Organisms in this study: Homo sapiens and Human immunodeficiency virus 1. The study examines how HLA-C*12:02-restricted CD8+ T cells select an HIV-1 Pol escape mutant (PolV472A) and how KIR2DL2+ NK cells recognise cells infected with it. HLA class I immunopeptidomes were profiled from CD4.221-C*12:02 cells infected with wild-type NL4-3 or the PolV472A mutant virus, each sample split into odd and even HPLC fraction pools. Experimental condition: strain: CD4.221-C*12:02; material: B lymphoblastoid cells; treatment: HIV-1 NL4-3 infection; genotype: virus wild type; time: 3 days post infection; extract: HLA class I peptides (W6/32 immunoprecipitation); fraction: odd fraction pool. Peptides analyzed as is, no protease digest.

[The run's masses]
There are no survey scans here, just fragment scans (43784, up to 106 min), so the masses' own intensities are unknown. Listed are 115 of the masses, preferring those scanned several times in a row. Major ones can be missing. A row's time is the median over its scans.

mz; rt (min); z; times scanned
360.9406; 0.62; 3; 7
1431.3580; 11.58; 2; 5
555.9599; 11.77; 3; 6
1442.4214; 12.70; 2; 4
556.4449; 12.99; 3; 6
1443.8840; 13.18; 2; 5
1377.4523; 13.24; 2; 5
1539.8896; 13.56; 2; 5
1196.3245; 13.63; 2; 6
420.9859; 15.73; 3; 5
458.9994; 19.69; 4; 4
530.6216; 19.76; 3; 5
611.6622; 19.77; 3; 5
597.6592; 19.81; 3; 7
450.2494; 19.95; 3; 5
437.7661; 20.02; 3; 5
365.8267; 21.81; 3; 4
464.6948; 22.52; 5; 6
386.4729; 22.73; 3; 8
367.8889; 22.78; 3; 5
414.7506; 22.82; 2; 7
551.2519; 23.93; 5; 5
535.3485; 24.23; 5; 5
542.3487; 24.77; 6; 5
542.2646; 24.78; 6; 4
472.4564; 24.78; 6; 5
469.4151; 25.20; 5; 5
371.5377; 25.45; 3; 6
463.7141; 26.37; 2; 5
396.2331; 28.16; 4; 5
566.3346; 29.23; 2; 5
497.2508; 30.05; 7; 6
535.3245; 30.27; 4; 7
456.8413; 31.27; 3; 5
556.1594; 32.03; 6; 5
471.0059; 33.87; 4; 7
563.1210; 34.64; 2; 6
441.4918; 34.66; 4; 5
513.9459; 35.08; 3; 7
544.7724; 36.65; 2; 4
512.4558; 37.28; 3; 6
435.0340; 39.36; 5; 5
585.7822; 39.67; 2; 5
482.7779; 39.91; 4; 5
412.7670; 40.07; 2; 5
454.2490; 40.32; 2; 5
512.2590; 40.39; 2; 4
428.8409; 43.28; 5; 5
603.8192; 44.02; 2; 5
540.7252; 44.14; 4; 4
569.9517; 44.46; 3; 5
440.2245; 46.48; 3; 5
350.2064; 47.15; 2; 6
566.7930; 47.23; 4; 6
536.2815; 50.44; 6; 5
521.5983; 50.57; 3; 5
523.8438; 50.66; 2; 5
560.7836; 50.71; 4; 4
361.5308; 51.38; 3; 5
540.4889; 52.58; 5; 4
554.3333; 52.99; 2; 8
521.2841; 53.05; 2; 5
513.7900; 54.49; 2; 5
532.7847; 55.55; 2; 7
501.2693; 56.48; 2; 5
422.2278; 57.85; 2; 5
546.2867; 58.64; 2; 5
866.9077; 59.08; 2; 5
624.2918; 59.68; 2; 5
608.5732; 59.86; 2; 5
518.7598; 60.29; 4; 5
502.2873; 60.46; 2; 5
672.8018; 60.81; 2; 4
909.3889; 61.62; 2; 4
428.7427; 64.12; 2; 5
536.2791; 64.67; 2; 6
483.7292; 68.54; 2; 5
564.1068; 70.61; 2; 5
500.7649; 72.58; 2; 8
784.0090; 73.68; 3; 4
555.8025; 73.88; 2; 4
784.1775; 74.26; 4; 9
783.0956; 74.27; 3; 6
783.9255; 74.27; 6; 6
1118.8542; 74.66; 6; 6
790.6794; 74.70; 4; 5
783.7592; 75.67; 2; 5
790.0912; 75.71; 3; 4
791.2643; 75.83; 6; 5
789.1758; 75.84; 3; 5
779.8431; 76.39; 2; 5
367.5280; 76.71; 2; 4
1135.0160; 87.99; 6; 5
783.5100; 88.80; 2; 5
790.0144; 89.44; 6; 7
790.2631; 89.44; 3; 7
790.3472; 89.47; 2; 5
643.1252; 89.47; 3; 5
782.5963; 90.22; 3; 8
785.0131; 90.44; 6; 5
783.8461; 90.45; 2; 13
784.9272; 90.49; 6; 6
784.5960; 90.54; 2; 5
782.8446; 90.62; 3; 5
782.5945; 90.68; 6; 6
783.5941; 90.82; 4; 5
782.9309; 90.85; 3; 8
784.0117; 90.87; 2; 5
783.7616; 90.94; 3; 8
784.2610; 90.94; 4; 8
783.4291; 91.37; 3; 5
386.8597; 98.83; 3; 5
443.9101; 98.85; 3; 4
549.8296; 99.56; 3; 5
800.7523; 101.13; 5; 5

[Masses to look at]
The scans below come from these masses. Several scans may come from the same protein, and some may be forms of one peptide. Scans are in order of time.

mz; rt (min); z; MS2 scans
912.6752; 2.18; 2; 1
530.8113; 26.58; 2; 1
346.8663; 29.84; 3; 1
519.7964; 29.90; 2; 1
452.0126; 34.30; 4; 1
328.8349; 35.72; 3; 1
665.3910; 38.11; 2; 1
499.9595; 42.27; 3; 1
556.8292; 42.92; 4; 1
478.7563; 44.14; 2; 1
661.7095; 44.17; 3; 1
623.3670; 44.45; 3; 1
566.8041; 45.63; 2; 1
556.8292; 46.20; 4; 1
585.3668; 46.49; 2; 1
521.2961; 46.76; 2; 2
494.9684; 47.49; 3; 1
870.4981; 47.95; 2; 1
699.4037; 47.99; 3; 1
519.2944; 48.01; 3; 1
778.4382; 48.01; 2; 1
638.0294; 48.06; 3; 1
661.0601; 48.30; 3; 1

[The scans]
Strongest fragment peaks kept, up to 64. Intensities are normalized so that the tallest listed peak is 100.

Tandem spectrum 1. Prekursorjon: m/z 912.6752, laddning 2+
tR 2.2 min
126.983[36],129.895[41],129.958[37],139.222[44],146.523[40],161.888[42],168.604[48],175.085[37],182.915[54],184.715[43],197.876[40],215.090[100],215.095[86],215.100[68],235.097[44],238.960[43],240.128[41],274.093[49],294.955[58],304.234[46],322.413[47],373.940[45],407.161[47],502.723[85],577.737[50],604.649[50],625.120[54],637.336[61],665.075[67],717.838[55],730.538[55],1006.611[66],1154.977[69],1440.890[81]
Annotation: no assignments
What it could be: no peptide assigned

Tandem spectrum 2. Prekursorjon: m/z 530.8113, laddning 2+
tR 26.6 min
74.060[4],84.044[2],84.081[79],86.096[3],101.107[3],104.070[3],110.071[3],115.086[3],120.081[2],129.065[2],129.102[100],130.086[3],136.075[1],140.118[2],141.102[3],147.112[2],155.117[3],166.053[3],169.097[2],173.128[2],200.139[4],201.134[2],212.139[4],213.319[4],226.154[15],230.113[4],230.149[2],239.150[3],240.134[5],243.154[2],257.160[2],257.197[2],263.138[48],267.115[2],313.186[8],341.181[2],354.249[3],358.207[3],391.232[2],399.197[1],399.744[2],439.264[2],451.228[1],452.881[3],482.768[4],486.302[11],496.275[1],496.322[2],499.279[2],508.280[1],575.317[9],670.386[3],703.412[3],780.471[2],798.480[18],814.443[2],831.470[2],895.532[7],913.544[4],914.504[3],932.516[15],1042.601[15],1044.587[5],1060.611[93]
Annotation:
mz,ion
263.138,y2
391.232,y3
575.317,y5
703.412,y6
831.470,y7
932.516,y8
230.149,b2
358.207,b3
486.302,b4
670.386,b6
798.480,b7
399.744,b7^2
895.532,b8
814.443,y7-17
914.504,y8-18
212.139,b2-18
341.181,b3-17
780.471,b7-18
439.264,b8-18^2
101.107,a1
1060.611,parent
313.186,internal KPS
74.060,imm T
84.044,imm Q-17
84.081,imm K-17
120.081,imm F
What it could be:
#1 KTQKPSKPF (prob. 0.99)

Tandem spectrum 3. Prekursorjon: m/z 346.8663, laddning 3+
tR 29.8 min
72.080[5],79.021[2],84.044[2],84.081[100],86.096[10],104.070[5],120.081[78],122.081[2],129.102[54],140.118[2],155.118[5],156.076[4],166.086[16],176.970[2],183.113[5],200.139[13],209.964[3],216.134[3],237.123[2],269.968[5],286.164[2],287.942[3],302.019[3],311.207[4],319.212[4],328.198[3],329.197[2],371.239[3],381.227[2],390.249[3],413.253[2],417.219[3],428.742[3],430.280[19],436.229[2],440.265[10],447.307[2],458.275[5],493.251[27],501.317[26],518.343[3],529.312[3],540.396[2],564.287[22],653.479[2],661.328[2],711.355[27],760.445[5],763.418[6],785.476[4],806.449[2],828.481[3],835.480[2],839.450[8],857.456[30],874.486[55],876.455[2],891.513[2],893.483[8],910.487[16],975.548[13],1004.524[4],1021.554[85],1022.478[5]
Annotation:
mz,ion
166.086,y1
436.229,y3
493.251,y4
564.287,y5
711.355,y6
839.450,y7
910.487,y8
200.139,b2
183.113,b2-17
311.207,b3-17
458.275,b4-17
529.312,b5-17
428.742,b8-17^2
84.081,imm K-17
120.081,imm F
What it could be:
#1 KAKFAGRNF (prob. 0.99)

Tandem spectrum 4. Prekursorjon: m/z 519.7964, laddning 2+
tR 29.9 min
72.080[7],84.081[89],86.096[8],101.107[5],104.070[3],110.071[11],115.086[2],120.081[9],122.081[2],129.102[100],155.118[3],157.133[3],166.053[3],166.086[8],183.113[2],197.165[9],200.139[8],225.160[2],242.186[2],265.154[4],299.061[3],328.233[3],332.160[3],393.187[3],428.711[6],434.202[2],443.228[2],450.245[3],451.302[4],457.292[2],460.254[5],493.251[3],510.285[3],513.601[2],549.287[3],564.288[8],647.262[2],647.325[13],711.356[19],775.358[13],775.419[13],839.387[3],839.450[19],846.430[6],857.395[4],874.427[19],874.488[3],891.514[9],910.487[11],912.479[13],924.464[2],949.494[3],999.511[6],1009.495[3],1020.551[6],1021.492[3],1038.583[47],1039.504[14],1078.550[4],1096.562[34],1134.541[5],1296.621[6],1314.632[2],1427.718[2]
The same neutral mass as scan 3, in a different charge state and at about the same time. Shared peaks include scan 3's b2, y1, y4, y5, y6, y7 and y8.
Annotation:
mz,ion
166.086,y1
493.251,y4
564.288,y5
711.356,y6
839.450,y7
910.487,y8
200.139,b2
328.233,b3
183.113,b2-17
457.292,b4-18
101.107,a1
1038.583,parent
84.081,imm K-17
120.081,imm F
What it could be:
#1 KAKFAGRNF (prob. 0.99)

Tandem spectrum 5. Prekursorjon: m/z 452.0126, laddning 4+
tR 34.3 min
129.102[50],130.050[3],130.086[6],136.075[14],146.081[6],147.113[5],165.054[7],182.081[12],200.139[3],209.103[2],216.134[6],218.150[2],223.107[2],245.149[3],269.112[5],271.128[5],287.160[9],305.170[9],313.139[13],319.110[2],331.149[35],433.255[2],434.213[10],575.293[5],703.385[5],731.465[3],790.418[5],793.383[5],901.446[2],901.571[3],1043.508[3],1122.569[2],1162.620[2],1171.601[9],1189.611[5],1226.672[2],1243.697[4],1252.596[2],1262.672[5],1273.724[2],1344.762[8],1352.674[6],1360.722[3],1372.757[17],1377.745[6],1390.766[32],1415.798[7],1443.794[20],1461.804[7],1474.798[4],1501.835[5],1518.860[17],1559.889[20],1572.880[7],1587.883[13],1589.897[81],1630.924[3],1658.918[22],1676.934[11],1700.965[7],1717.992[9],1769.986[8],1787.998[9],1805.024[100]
Annotation:
mz,ion
147.113,y1
218.150,y2
1243.697,y11
1390.766,y12
1518.860,y13
1589.897,y14
1717.992,y15
216.134,b2
1377.745,b12
1474.798,b13
1587.883,b14
1658.918,b15
129.102,y1-18
130.086,y1-17
200.139,y2-18
1226.672,y11-17
1501.835,y13-17
1572.880,y14-17
1700.965,y15-17
1360.722,b12-17
1559.889,a14
1630.924,a15
1805.024,parent
What it could be:
#1 SKAKFAGRNFRNPLAK (prob. 0.99)

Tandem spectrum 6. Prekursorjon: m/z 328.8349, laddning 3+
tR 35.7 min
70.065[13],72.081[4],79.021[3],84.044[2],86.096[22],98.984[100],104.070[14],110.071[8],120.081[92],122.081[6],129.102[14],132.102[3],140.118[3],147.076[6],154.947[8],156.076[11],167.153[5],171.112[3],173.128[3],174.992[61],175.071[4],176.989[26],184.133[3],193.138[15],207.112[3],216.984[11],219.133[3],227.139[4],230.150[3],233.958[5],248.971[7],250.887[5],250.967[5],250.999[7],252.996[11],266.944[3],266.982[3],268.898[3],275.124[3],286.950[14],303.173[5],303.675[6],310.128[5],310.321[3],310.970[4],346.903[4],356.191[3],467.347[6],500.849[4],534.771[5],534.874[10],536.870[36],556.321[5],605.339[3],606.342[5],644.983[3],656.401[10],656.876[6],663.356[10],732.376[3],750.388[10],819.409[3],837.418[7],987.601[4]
Annotation:
mz,ion
132.102,y1
219.133,y2
356.191,y3
303.675,y5^2
663.356,y6
750.388,y7
837.418,y8
732.376,y7-18
819.409,y8-18
207.112,a2
86.096,imm L/I
110.071,imm H
120.081,imm F
What it could be:
#1 FSSGLHHSL (prob. 0.99)

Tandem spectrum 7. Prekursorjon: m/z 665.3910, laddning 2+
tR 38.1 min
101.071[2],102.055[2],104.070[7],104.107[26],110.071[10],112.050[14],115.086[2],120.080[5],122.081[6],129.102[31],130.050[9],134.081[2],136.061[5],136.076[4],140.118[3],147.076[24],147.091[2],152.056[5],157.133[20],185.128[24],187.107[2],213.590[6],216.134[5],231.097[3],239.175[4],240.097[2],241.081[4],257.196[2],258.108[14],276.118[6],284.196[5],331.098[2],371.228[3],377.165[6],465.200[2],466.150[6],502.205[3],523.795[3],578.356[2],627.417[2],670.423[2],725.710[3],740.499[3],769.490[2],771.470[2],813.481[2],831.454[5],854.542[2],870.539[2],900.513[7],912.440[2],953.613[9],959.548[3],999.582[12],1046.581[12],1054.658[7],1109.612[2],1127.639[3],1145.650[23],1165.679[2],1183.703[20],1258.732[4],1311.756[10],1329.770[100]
Annotation:
mz,ion
147.076,y1
276.118,y2
377.165,y3
831.454,y7
959.548,y8
1046.581,y9
523.795,y9^2
1145.650,y10
1258.732,y11
185.128,b2
284.196,b3
371.228,b4
627.417,b6
740.499,b7
854.542,b8
953.613,b9
1054.658,b10
1183.703,b11
130.050,y1-17
258.108,y2-18
1127.639,y10-18
157.133,a2
1329.770,parent
101.071,imm Q
102.055,imm E
What it could be:
#1 ALVSKKLNVTEQ (prob. 0.99)

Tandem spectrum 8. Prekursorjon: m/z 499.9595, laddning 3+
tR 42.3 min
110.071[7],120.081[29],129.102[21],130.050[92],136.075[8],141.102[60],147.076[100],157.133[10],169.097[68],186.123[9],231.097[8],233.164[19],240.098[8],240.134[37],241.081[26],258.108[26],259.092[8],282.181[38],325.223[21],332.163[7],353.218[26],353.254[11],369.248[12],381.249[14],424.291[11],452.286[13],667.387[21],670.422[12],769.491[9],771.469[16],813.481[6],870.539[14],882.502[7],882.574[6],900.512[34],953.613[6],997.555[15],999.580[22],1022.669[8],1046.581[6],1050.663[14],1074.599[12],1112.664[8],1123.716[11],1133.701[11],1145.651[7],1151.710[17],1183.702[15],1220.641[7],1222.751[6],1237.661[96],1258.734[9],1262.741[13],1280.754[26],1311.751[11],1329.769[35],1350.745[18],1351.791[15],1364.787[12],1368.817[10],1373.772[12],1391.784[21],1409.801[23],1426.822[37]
Compared with scan 7, the neutral mass is about 168.09 Da heavier. The peaks in common include scan 7's y1, y9, y10 and y11. Moved by the same mass: scan 7's b2 to 353.218 (b4 here), b3 to 452.286 (b5 here), b10 to 1222.751 (b12 here), b11 to 1351.791 (b13 here).
Annotation:
mz,ion
147.076,y1
1046.581,y9
1145.651,y10
1258.734,y11
1329.769,y12
1426.822,y13
169.097,b2
240.134,b3
353.218,b4
452.286,b5
1222.751,b12
1351.791,b13
130.050,y1-17
258.108,y2-18
259.092,y2-17
1311.751,y12-18
1409.801,y13-17
667.387,b13-18^2
141.102,a2
325.223,a4
424.291,a5
231.097,internal TE
282.181,internal PAL
381.249,internal PALV
What it could be:
#1 APALVSKKLNVTEQ (prob. 0.99)

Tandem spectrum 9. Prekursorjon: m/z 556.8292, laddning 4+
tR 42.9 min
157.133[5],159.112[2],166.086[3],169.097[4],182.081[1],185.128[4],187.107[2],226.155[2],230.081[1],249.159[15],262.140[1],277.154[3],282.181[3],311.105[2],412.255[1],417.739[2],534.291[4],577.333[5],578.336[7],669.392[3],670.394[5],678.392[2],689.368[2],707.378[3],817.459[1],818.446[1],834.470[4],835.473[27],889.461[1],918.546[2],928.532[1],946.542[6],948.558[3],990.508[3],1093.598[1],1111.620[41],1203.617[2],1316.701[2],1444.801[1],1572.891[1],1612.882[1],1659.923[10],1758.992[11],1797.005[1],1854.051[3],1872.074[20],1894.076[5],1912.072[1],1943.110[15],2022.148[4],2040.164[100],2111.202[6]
Annotation:
mz,ion
262.140,y2
889.461,y7
990.508,y8
1203.617,y10
1316.701,y11
1444.801,y12
1572.891,y13
1659.923,y14
1758.992,y15
1872.074,y16
1943.110,y17
2040.164,y18
2111.202,y19
185.128,b2
282.181,b3
1854.051,y16-18
2022.148,y18-18
157.133,a2
159.112,internal VS-28
169.097,internal AP
187.107,internal VS
What it could be:
#1 IAPALVSKKLNVTEQEKIDK (prob. 0.99)

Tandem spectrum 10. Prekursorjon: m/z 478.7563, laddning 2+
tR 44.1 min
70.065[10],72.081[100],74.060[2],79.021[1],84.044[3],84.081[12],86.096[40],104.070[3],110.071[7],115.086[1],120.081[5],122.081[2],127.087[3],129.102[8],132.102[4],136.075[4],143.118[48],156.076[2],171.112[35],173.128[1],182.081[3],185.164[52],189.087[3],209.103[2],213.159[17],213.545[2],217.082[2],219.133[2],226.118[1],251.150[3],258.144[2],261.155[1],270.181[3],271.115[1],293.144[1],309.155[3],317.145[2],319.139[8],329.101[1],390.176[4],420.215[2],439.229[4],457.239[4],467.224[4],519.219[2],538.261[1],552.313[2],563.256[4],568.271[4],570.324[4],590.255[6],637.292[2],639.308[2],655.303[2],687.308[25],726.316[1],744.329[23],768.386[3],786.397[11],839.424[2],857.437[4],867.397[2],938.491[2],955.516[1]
Annotation:
mz,ion
132.102,y1
219.133,y2
457.239,y4
570.324,y5
786.397,y7
857.437,y8
171.112,b2
258.144,b3
439.229,y4-18
552.313,y5-18
768.386,y7-18
839.424,y8-18
420.215,y8-18^2
143.118,a2
189.087,internal TS
217.082,internal SE
251.150,internal LH
467.224,internal SELH
72.081,imm V
74.060,imm T
84.044,imm E-18
86.096,imm L/I
110.071,imm H
What it could be:
#1 VASELHTSL (prob. 0.99)

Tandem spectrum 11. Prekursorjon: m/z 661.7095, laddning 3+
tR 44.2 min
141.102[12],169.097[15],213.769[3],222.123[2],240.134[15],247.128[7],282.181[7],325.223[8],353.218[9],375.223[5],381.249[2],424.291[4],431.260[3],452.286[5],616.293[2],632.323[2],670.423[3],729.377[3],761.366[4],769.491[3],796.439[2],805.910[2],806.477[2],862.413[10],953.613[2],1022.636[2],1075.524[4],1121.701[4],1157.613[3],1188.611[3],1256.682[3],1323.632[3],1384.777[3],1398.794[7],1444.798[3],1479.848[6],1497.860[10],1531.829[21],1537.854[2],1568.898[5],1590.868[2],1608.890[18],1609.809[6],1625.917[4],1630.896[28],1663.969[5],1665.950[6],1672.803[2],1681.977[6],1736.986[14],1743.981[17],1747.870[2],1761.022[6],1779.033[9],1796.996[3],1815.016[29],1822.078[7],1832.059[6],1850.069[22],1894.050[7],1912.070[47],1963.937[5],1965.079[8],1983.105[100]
Relative to scan 8, the neutral mass is about 485.25 Da heavier. Shared peaks include that scan's b2, b3, b4 and b5. Moved by the same mass: that scan's y1 to 632.323 (y5 here), y9 to 1531.829 (y13 here), y10 to 1630.896 (y14 here), y11 to 1743.981 (y15 here), y12 to 1815.016 (y16 here).
Annotation:
mz,ion
247.128,y2
375.223,y3
632.323,y5
761.366,y6
862.413,y7
1075.524,y9
1188.611,y10
1444.798,y12
1531.829,y13
1630.896,y14
1743.981,y15
1815.016,y16
1912.070,y17
169.097,b2
240.134,b3
353.218,b4
452.286,b5
1022.636,b10
1121.701,b11
1479.848,b14
1608.890,b15
1736.986,b16
1850.069,b17
1796.996,y16-18
1894.050,y17-18
222.123,b3-18
1590.868,b15-18
796.439,b15-17^2
1832.059,b17-18
141.102,a2
325.223,a4
424.291,a5
1822.078,a17
1983.105,parent
282.181,internal PAL
381.249,internal PALV
What it could be:
#1 APALVSKKLNVTEQEKID (prob. 0.99)

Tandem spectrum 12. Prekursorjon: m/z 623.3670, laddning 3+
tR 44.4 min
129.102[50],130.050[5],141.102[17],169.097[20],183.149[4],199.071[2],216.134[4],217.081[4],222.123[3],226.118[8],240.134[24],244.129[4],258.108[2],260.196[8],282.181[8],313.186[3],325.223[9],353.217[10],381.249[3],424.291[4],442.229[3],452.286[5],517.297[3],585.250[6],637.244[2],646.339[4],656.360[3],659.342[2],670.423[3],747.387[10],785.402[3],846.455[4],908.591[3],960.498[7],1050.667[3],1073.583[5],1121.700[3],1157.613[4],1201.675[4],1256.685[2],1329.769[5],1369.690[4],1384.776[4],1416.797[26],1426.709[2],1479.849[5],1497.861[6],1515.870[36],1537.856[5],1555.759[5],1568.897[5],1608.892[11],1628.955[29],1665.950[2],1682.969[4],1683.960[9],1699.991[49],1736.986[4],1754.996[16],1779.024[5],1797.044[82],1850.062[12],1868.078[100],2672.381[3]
Relative to scan 11, this peptide measures about 115.03 Da lighter. The peaks in common include that scan's b2, b3, b4, b5, b11, b14, b15 and b16. Shifted by that mass: that scan's y3 to 260.196 (y2 here), y5 to 517.297 (y4 here), y6 to 646.339 (y5 here), y7 to 747.387 (y6 here), y9 to 960.498 (y8 here).
Annotation:
mz,ion
260.196,y2
517.297,y4
646.339,y5
747.387,y6
846.455,y7
960.498,y8
1073.583,y9
1201.675,y10
1329.769,y11
1416.797,y12
1515.870,y13
1628.955,y14
1699.991,y15
1797.044,y16
169.097,b2
240.134,b3
353.217,b4
452.286,b5
908.591,b9
1121.700,b11
1479.849,b14
1608.892,b15
1736.986,b16
1497.861,y13-18
1682.969,y15-17
1779.024,y16-18
222.123,b3-18
141.102,a2
325.223,a4
424.291,a5
1868.078,parent
216.134,internal SK
258.108,internal EQ
282.181,internal PAL
381.249,internal PALV
What it could be:
#1 APALVSKKLNVTEQEKI (prob. 0.99)

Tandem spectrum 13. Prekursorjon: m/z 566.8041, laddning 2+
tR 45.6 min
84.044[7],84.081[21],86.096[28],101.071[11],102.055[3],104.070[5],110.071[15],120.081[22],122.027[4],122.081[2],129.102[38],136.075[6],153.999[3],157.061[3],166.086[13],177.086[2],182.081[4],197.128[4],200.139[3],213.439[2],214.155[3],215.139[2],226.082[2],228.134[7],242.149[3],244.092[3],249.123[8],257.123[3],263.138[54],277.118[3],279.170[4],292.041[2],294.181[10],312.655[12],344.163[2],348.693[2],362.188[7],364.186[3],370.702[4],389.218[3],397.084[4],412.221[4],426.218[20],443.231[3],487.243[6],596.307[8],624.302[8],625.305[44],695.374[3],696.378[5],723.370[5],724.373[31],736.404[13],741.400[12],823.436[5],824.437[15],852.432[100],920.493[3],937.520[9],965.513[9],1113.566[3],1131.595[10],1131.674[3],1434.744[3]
Annotation: no assignments
What it could be: unidentified

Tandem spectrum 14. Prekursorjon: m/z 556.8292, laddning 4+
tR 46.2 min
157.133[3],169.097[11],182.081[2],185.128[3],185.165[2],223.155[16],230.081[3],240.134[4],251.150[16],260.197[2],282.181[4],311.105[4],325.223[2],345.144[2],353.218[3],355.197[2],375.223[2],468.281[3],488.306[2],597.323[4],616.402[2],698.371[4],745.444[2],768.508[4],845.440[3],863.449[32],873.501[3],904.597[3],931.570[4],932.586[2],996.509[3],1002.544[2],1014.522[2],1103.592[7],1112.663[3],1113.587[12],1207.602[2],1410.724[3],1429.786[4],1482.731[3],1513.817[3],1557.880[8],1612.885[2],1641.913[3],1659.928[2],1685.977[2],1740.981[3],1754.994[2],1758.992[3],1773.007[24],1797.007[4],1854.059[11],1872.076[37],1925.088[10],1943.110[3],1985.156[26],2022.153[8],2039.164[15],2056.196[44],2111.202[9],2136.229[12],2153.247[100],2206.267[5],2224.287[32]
Against scan 11, this peptide measures about 241.18 Da heavier. Shared peaks include that scan's b2, b3 and b4. Shifted by that mass: scan 11's y2 to 488.306 (y4 here), y3 to 616.402 (y5 here), y5 to 873.501 (y7 here), y6 to 1002.544 (y8 here), y7 to 1103.592 (y9 here).
Annotation:
mz,ion
260.197,y2
375.223,y3
488.306,y4
616.402,y5
745.444,y6
873.501,y7
1002.544,y8
1103.592,y9
1429.786,y12
1557.880,y13
1685.977,y14
1773.007,y15
1872.076,y16
1985.156,y17
2056.196,y18
2153.247,y19
169.097,b2
240.134,b3
353.218,b4
1754.994,y15-18
1854.059,y16-18
2039.164,y18-17
2136.229,y19-17
325.223,a4
2224.287,parent
157.133,internal AL-28
185.128,internal AL
282.181,internal PAL
468.281,internal PALVS
What it could be:
#1 APALVSKKLNVTEQEKIDKL (prob. 0.99)

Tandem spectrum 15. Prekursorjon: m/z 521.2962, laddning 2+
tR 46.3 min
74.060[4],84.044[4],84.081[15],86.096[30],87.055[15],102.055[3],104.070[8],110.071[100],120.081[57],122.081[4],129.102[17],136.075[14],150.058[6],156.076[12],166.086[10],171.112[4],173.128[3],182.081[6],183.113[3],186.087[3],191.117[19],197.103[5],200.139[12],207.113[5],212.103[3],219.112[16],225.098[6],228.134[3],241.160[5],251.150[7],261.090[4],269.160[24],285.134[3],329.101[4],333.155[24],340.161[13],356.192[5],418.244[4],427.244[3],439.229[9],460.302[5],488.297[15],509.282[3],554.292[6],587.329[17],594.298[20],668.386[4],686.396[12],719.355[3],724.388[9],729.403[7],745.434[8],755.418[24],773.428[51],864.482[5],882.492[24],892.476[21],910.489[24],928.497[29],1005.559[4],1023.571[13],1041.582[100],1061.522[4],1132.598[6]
Annotation:
mz,ion
269.160,y2
356.192,y3
554.292,y5
488.297,b4
686.396,b6
773.428,b7
910.489,b8
251.150,y2-18
439.229,y4-18
668.386,b6-18
755.418,b7-18
892.476,b8-18
460.302,a4
745.434,a7
882.492,a8
1041.582,parent
191.117,internal AF-28
197.103,internal SH-28
219.112,internal AF
225.098,internal SH
74.060,imm T
86.096,imm L/I
110.071,imm H
120.081,imm F
What it could be:
#1 RAFLPTSHL (prob. 0.99)

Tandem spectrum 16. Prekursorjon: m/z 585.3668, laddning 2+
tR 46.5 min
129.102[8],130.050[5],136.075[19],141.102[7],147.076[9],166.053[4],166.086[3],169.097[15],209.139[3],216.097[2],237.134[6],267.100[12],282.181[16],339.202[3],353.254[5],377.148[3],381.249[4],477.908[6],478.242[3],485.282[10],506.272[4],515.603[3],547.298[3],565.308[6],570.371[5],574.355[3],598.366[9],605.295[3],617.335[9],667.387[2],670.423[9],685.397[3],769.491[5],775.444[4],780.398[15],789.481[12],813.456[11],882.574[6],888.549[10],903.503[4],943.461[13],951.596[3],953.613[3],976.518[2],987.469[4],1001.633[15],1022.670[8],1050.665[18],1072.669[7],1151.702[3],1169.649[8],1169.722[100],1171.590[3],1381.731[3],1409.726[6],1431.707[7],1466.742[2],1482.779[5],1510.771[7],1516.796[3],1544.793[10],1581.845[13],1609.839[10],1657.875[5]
Annotation:
mz,ion
574.355,y5
789.481,y7
888.549,y8
1001.633,y9
1072.669,y10
169.097,b2
282.181,b3
381.249,b4
951.596,b9
1050.665,b10
141.102,a2
353.254,a4
1022.670,a10
1169.722,parent
What it could be:
#1 PALVSKKLNVT (prob. 0.99)

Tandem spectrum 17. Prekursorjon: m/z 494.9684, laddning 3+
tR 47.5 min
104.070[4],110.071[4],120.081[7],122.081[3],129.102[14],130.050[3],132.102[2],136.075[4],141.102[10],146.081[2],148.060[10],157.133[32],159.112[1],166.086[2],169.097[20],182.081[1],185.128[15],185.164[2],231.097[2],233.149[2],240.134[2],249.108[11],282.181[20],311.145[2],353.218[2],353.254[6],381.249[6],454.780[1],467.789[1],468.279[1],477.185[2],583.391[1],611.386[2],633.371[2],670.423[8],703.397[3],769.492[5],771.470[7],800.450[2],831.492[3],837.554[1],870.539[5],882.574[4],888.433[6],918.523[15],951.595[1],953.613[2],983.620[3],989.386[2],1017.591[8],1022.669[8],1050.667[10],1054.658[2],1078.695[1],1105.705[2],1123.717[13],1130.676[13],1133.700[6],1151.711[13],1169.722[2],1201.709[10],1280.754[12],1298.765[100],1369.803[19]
Against scan 9, this peptide measures about 741.40 Da lighter. Recurring here: that scan's b2 and b3. Shifted by that mass: scan 9's y7 to 148.060 (y1 here), y8 to 249.108 (y2 here), y12 to 703.397 (y6 here), y13 to 831.492 (y7 here), y14 to 918.523 (y8 here).
Annotation:
mz,ion
148.060,y1
249.108,y2
703.397,y6
831.492,y7
918.523,y8
1017.591,y9
1130.676,y10
1201.709,y11
1298.765,y12
1369.803,y13
185.128,b2
282.181,b3
353.218,b4
130.050,y1-18
231.097,y2-18
1280.754,y12-18
157.133,a2
141.102,internal AP-28
169.097,internal AP
240.134,internal APA
381.249,internal PALV
468.279,internal PALVS
What it could be:
#1 IAPALVSKKLNVTE (prob. 0.99)

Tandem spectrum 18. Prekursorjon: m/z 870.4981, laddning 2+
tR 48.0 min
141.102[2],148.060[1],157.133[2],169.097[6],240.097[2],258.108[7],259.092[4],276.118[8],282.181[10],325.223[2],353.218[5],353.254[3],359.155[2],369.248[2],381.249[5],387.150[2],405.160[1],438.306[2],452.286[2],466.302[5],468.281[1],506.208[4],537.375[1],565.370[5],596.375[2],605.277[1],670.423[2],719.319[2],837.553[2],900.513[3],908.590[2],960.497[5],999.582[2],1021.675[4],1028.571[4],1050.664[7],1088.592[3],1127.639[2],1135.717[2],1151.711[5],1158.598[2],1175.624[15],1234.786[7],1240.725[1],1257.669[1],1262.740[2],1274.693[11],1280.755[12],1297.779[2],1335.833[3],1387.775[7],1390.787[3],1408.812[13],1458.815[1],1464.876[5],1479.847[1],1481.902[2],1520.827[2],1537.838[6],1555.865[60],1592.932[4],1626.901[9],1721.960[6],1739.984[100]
Compared with scan 17, the neutral mass is about 257.10 Da heavier. Shared peaks include that scan's b3, b4 and y1. Shifted by that mass: that scan's y2 to 506.208 (y4 here), y6 to 960.497 (y8 here), y7 to 1088.592 (y9 here), y8 to 1175.624 (y10 here), y9 to 1274.693 (y11 here).
Annotation:
mz,ion
148.060,y1
276.118,y2
405.160,y3
506.208,y4
605.277,y5
719.319,y6
960.497,y8
1088.592,y9
1175.624,y10
1274.693,y11
1387.775,y12
1458.815,y13
1555.865,y14
1626.901,y15
282.181,b3
353.218,b4
466.302,b5
565.370,b6
908.590,b9
1021.675,b10
1135.717,b11
1234.786,b12
1335.833,b13
1464.876,b14
1592.932,b15
258.108,y2-18
259.092,y2-17
387.150,y3-18
1158.598,y10-17
1257.669,y11-17
157.133,a2
325.223,a4
438.306,a5
537.375,a6
1739.984,parent
141.102,internal AP-28
169.097,internal AP
359.155,internal TEQ
381.249,internal PALV
468.281,internal PALVS
596.375,internal PALVSK
What it could be:
#1 IAPALVSKKLNVTEQE (prob. 0.99)

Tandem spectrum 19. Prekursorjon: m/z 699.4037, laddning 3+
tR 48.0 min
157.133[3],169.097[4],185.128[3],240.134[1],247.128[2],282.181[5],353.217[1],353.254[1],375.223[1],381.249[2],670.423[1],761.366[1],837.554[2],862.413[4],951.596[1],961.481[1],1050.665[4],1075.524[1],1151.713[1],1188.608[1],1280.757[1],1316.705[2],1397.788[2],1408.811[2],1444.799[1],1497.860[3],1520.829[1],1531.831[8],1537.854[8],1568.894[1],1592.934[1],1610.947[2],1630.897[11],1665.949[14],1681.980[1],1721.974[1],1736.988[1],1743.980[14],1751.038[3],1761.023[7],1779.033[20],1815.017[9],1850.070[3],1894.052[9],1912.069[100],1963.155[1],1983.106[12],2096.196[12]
Compared with scan 11, the neutral mass is about 113.08 Da heavier. Shared peaks include scan 11's y9, y10, y12, y13, y14, y15, y16 and y17. Shifted by that mass: scan 11's b2 to 282.181 (b3 here), b3 to 353.217 (b4 here), b14 to 1592.934 (b15 here), b15 to 1721.974 (b16 here), b16 to 1850.070 (b17 here).
Annotation:
mz,ion
247.128,y2
375.223,y3
761.366,y6
862.413,y7
961.481,y8
1075.524,y9
1188.608,y10
1316.705,y11
1444.799,y12
1531.831,y13
1630.897,y14
1743.980,y15
1815.017,y16
1912.069,y17
1983.106,y18
185.128,b2
282.181,b3
353.217,b4
1592.934,b15
1721.974,b16
1850.070,b17
1963.155,b18
1894.052,y17-18
157.133,a2
2096.196,parent
169.097,internal AP
240.134,internal APA
381.249,internal PALV
What it could be:
#1 IAPALVSKKLNVTEQEKID (prob. 0.99)

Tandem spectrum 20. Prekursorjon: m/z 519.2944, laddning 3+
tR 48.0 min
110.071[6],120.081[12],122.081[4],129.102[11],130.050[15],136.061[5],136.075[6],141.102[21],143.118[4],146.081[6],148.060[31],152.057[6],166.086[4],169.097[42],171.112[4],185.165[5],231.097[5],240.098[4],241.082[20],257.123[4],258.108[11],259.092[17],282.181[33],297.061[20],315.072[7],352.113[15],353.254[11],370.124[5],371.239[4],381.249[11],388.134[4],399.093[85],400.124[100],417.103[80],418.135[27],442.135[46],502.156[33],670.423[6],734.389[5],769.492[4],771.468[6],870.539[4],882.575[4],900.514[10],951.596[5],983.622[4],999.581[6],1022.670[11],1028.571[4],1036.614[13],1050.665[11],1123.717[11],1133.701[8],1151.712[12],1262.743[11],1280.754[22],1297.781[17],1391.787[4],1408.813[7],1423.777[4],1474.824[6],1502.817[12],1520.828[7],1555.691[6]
Against scan 18, the neutral mass is about 184.12 Da lighter. Recurring here: scan 18's y1. Shifted by that mass: that scan's b4 to 169.097 (b2 here), b5 to 282.181 (b3 here), b6 to 381.249 (b4 here), b11 to 951.596 (b9 here), b12 to 1050.665 (b10 here).
Annotation:
mz,ion
148.060,y1
169.097,b2
282.181,b3
381.249,b4
951.596,b9
1050.665,b10
1151.712,b11
1280.754,b12
1408.813,b13
130.050,y1-18
258.108,y2-18
259.092,y2-17
388.134,y3-17
1133.701,b11-18
1262.743,b12-18
1391.787,b13-17
141.102,a2
353.254,a4
1022.670,a10
1123.717,a11
What it could be:
#1 PALVSKKLNVTEQE (prob. 0.99)

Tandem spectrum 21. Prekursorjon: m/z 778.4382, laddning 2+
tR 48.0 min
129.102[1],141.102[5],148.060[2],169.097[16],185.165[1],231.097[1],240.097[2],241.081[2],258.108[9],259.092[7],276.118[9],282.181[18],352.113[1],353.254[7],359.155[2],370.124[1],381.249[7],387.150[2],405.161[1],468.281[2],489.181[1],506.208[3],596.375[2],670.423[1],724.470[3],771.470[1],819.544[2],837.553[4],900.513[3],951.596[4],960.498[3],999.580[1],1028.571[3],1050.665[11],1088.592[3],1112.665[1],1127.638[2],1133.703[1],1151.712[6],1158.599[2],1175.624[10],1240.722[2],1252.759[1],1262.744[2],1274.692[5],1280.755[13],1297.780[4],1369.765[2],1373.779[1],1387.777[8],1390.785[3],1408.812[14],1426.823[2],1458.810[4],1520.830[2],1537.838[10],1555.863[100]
The same neutral mass as scan 20, at another charge and at about the same time. The peaks in common include that scan's b3, b4, b9, b10, b11, b12, b13 and y1.
Annotation:
mz,ion
148.060,y1
276.118,y2
405.161,y3
506.208,y4
960.498,y8
1088.592,y9
1175.624,y10
1274.692,y11
1387.777,y12
1458.810,y13
169.097,b2
282.181,b3
381.249,b4
468.281,b5
596.375,b6
724.470,b7
837.553,b8
951.596,b9
1050.665,b10
1151.712,b11
1280.755,b12
1408.812,b13
258.108,y2-18
259.092,y2-17
387.150,y3-18
489.181,y4-17
1158.599,y10-17
1369.765,y12-18
819.544,b8-18
1133.703,b11-18
1262.744,b12-18
141.102,a2
353.254,a4
1252.759,a12
1555.863,parent
231.097,internal TE
359.155,internal TEQ
What it could be:
#1 PALVSKKLNVTEQE (prob. 0.99)

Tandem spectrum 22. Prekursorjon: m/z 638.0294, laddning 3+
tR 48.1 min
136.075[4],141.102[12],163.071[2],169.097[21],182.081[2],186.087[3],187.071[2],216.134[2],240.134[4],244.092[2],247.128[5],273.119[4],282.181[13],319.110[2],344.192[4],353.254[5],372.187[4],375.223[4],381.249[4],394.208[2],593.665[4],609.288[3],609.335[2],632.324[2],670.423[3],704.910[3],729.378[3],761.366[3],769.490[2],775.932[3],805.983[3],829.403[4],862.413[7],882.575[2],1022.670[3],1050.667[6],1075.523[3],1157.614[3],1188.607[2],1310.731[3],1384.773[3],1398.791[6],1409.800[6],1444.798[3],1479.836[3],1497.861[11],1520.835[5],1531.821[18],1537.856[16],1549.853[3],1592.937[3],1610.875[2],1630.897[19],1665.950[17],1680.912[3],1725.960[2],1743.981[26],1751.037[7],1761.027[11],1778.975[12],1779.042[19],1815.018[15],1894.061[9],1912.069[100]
Compared with scan 11, the neutral mass is about 71.04 Da lighter. Shared peaks include that scan's y7, y9, y10, y12, y13, y14, y15 and y16. Shifted by that mass: scan 11's b3 to 169.097 (b2 here), b4 to 282.181 (b3 here), b5 to 381.249 (b4 here), b11 to 1050.667 (b10 here), b15 to 1537.856 (b14 here).
Annotation:
mz,ion
247.128,y2
375.223,y3
632.324,y5
761.366,y6
862.413,y7
1075.523,y9
1188.607,y10
1444.798,y12
1531.821,y13
1630.897,y14
1743.981,y15
1815.018,y16
169.097,b2
282.181,b3
381.249,b4
1050.667,b10
704.910,b13^2
1537.856,b14
1665.950,b15
1779.042,b16
1725.960,y15-18
1520.835,b14-17
1761.027,b16-18
141.102,a2
353.254,a4
1022.670,a10
1751.037,a16
1912.069,parent
216.134,internal SK
What it could be:
#1 PALVSKKLNVTEQEKID (prob. 0.99)

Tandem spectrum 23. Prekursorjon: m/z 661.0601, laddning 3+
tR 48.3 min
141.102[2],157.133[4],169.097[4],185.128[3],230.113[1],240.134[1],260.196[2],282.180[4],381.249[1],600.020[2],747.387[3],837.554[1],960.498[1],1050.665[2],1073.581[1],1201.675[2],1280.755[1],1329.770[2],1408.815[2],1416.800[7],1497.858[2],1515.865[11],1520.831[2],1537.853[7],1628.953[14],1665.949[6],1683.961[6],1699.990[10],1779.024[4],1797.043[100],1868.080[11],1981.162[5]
Relative to scan 12, this peptide measures about 113.08 Da heavier. The peaks in common include scan 12's y9, y10, y11, y12, y13, y14, y15 and y16. Shifted by that mass: scan 12's b2 to 282.180 (b3 here).
Annotation:
mz,ion
260.196,y2
747.387,y6
960.498,y8
1073.581,y9
1201.675,y10
1329.770,y11
1416.800,y12
1515.865,y13
1628.953,y14
1699.990,y15
1797.043,y16
1868.080,y17
185.128,b2
282.180,b3
1497.858,y13-18
1779.024,y16-18
157.133,a2
1981.162,parent
141.102,internal AP-28
169.097,internal AP
240.134,internal APA
381.249,internal PALV
What it could be:
#1 IAPALVSKKLNVTEQEKI (prob. 0.99)

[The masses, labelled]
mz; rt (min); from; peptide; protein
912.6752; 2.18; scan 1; no label; -
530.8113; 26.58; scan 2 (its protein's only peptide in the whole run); KTQKPSKPF; ZCCHC7 (rests on one peptide)
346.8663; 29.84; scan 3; KAKFAGRNF; ENO1
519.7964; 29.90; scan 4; KAKFAGRNF; ENO1
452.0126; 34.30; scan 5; SKAKFAGRNFRNPLAK; ENO1
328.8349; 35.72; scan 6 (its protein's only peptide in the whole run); FSSGLHHSL; MAST3 (rests on one peptide)
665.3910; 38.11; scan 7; ALVSKKLNVTEQ; ENO1
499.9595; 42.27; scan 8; APALVSKKLNVTEQ; ENO1
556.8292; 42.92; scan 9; IAPALVSKKLNVTEQEKIDK; ENO1
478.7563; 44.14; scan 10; VASELHTSL; MDN1
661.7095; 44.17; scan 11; APALVSKKLNVTEQEKID; ENO1
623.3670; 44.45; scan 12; APALVSKKLNVTEQEKI; ENO1
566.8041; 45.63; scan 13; no label; -
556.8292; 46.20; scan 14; APALVSKKLNVTEQEKIDKL; ENO1
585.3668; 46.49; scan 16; PALVSKKLNVT; ENO1
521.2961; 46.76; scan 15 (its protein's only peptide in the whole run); RAFLPTSHL; PDCD11 (rests on one peptide)
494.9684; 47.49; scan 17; IAPALVSKKLNVTE; ENO1
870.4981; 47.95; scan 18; IAPALVSKKLNVTEQE; ENO1
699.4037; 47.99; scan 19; IAPALVSKKLNVTEQEKID; ENO1
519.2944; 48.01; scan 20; PALVSKKLNVTEQE; ENO1
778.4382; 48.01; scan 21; PALVSKKLNVTEQE; ENO1
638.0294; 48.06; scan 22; PALVSKKLNVTEQEKID; ENO1
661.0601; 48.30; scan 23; IAPALVSKKLNVTEQEKI; ENO1

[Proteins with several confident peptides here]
- Scans 3, 4, 5, 7, 8, 9, 11, 12, 14, 16, 17, 18, 19, 20, 21, 22 and 23: 15 peptides of Alpha-enolase (ENO1, P06733). These scans cover residues 73-93 and 419-434 of its 434 residues.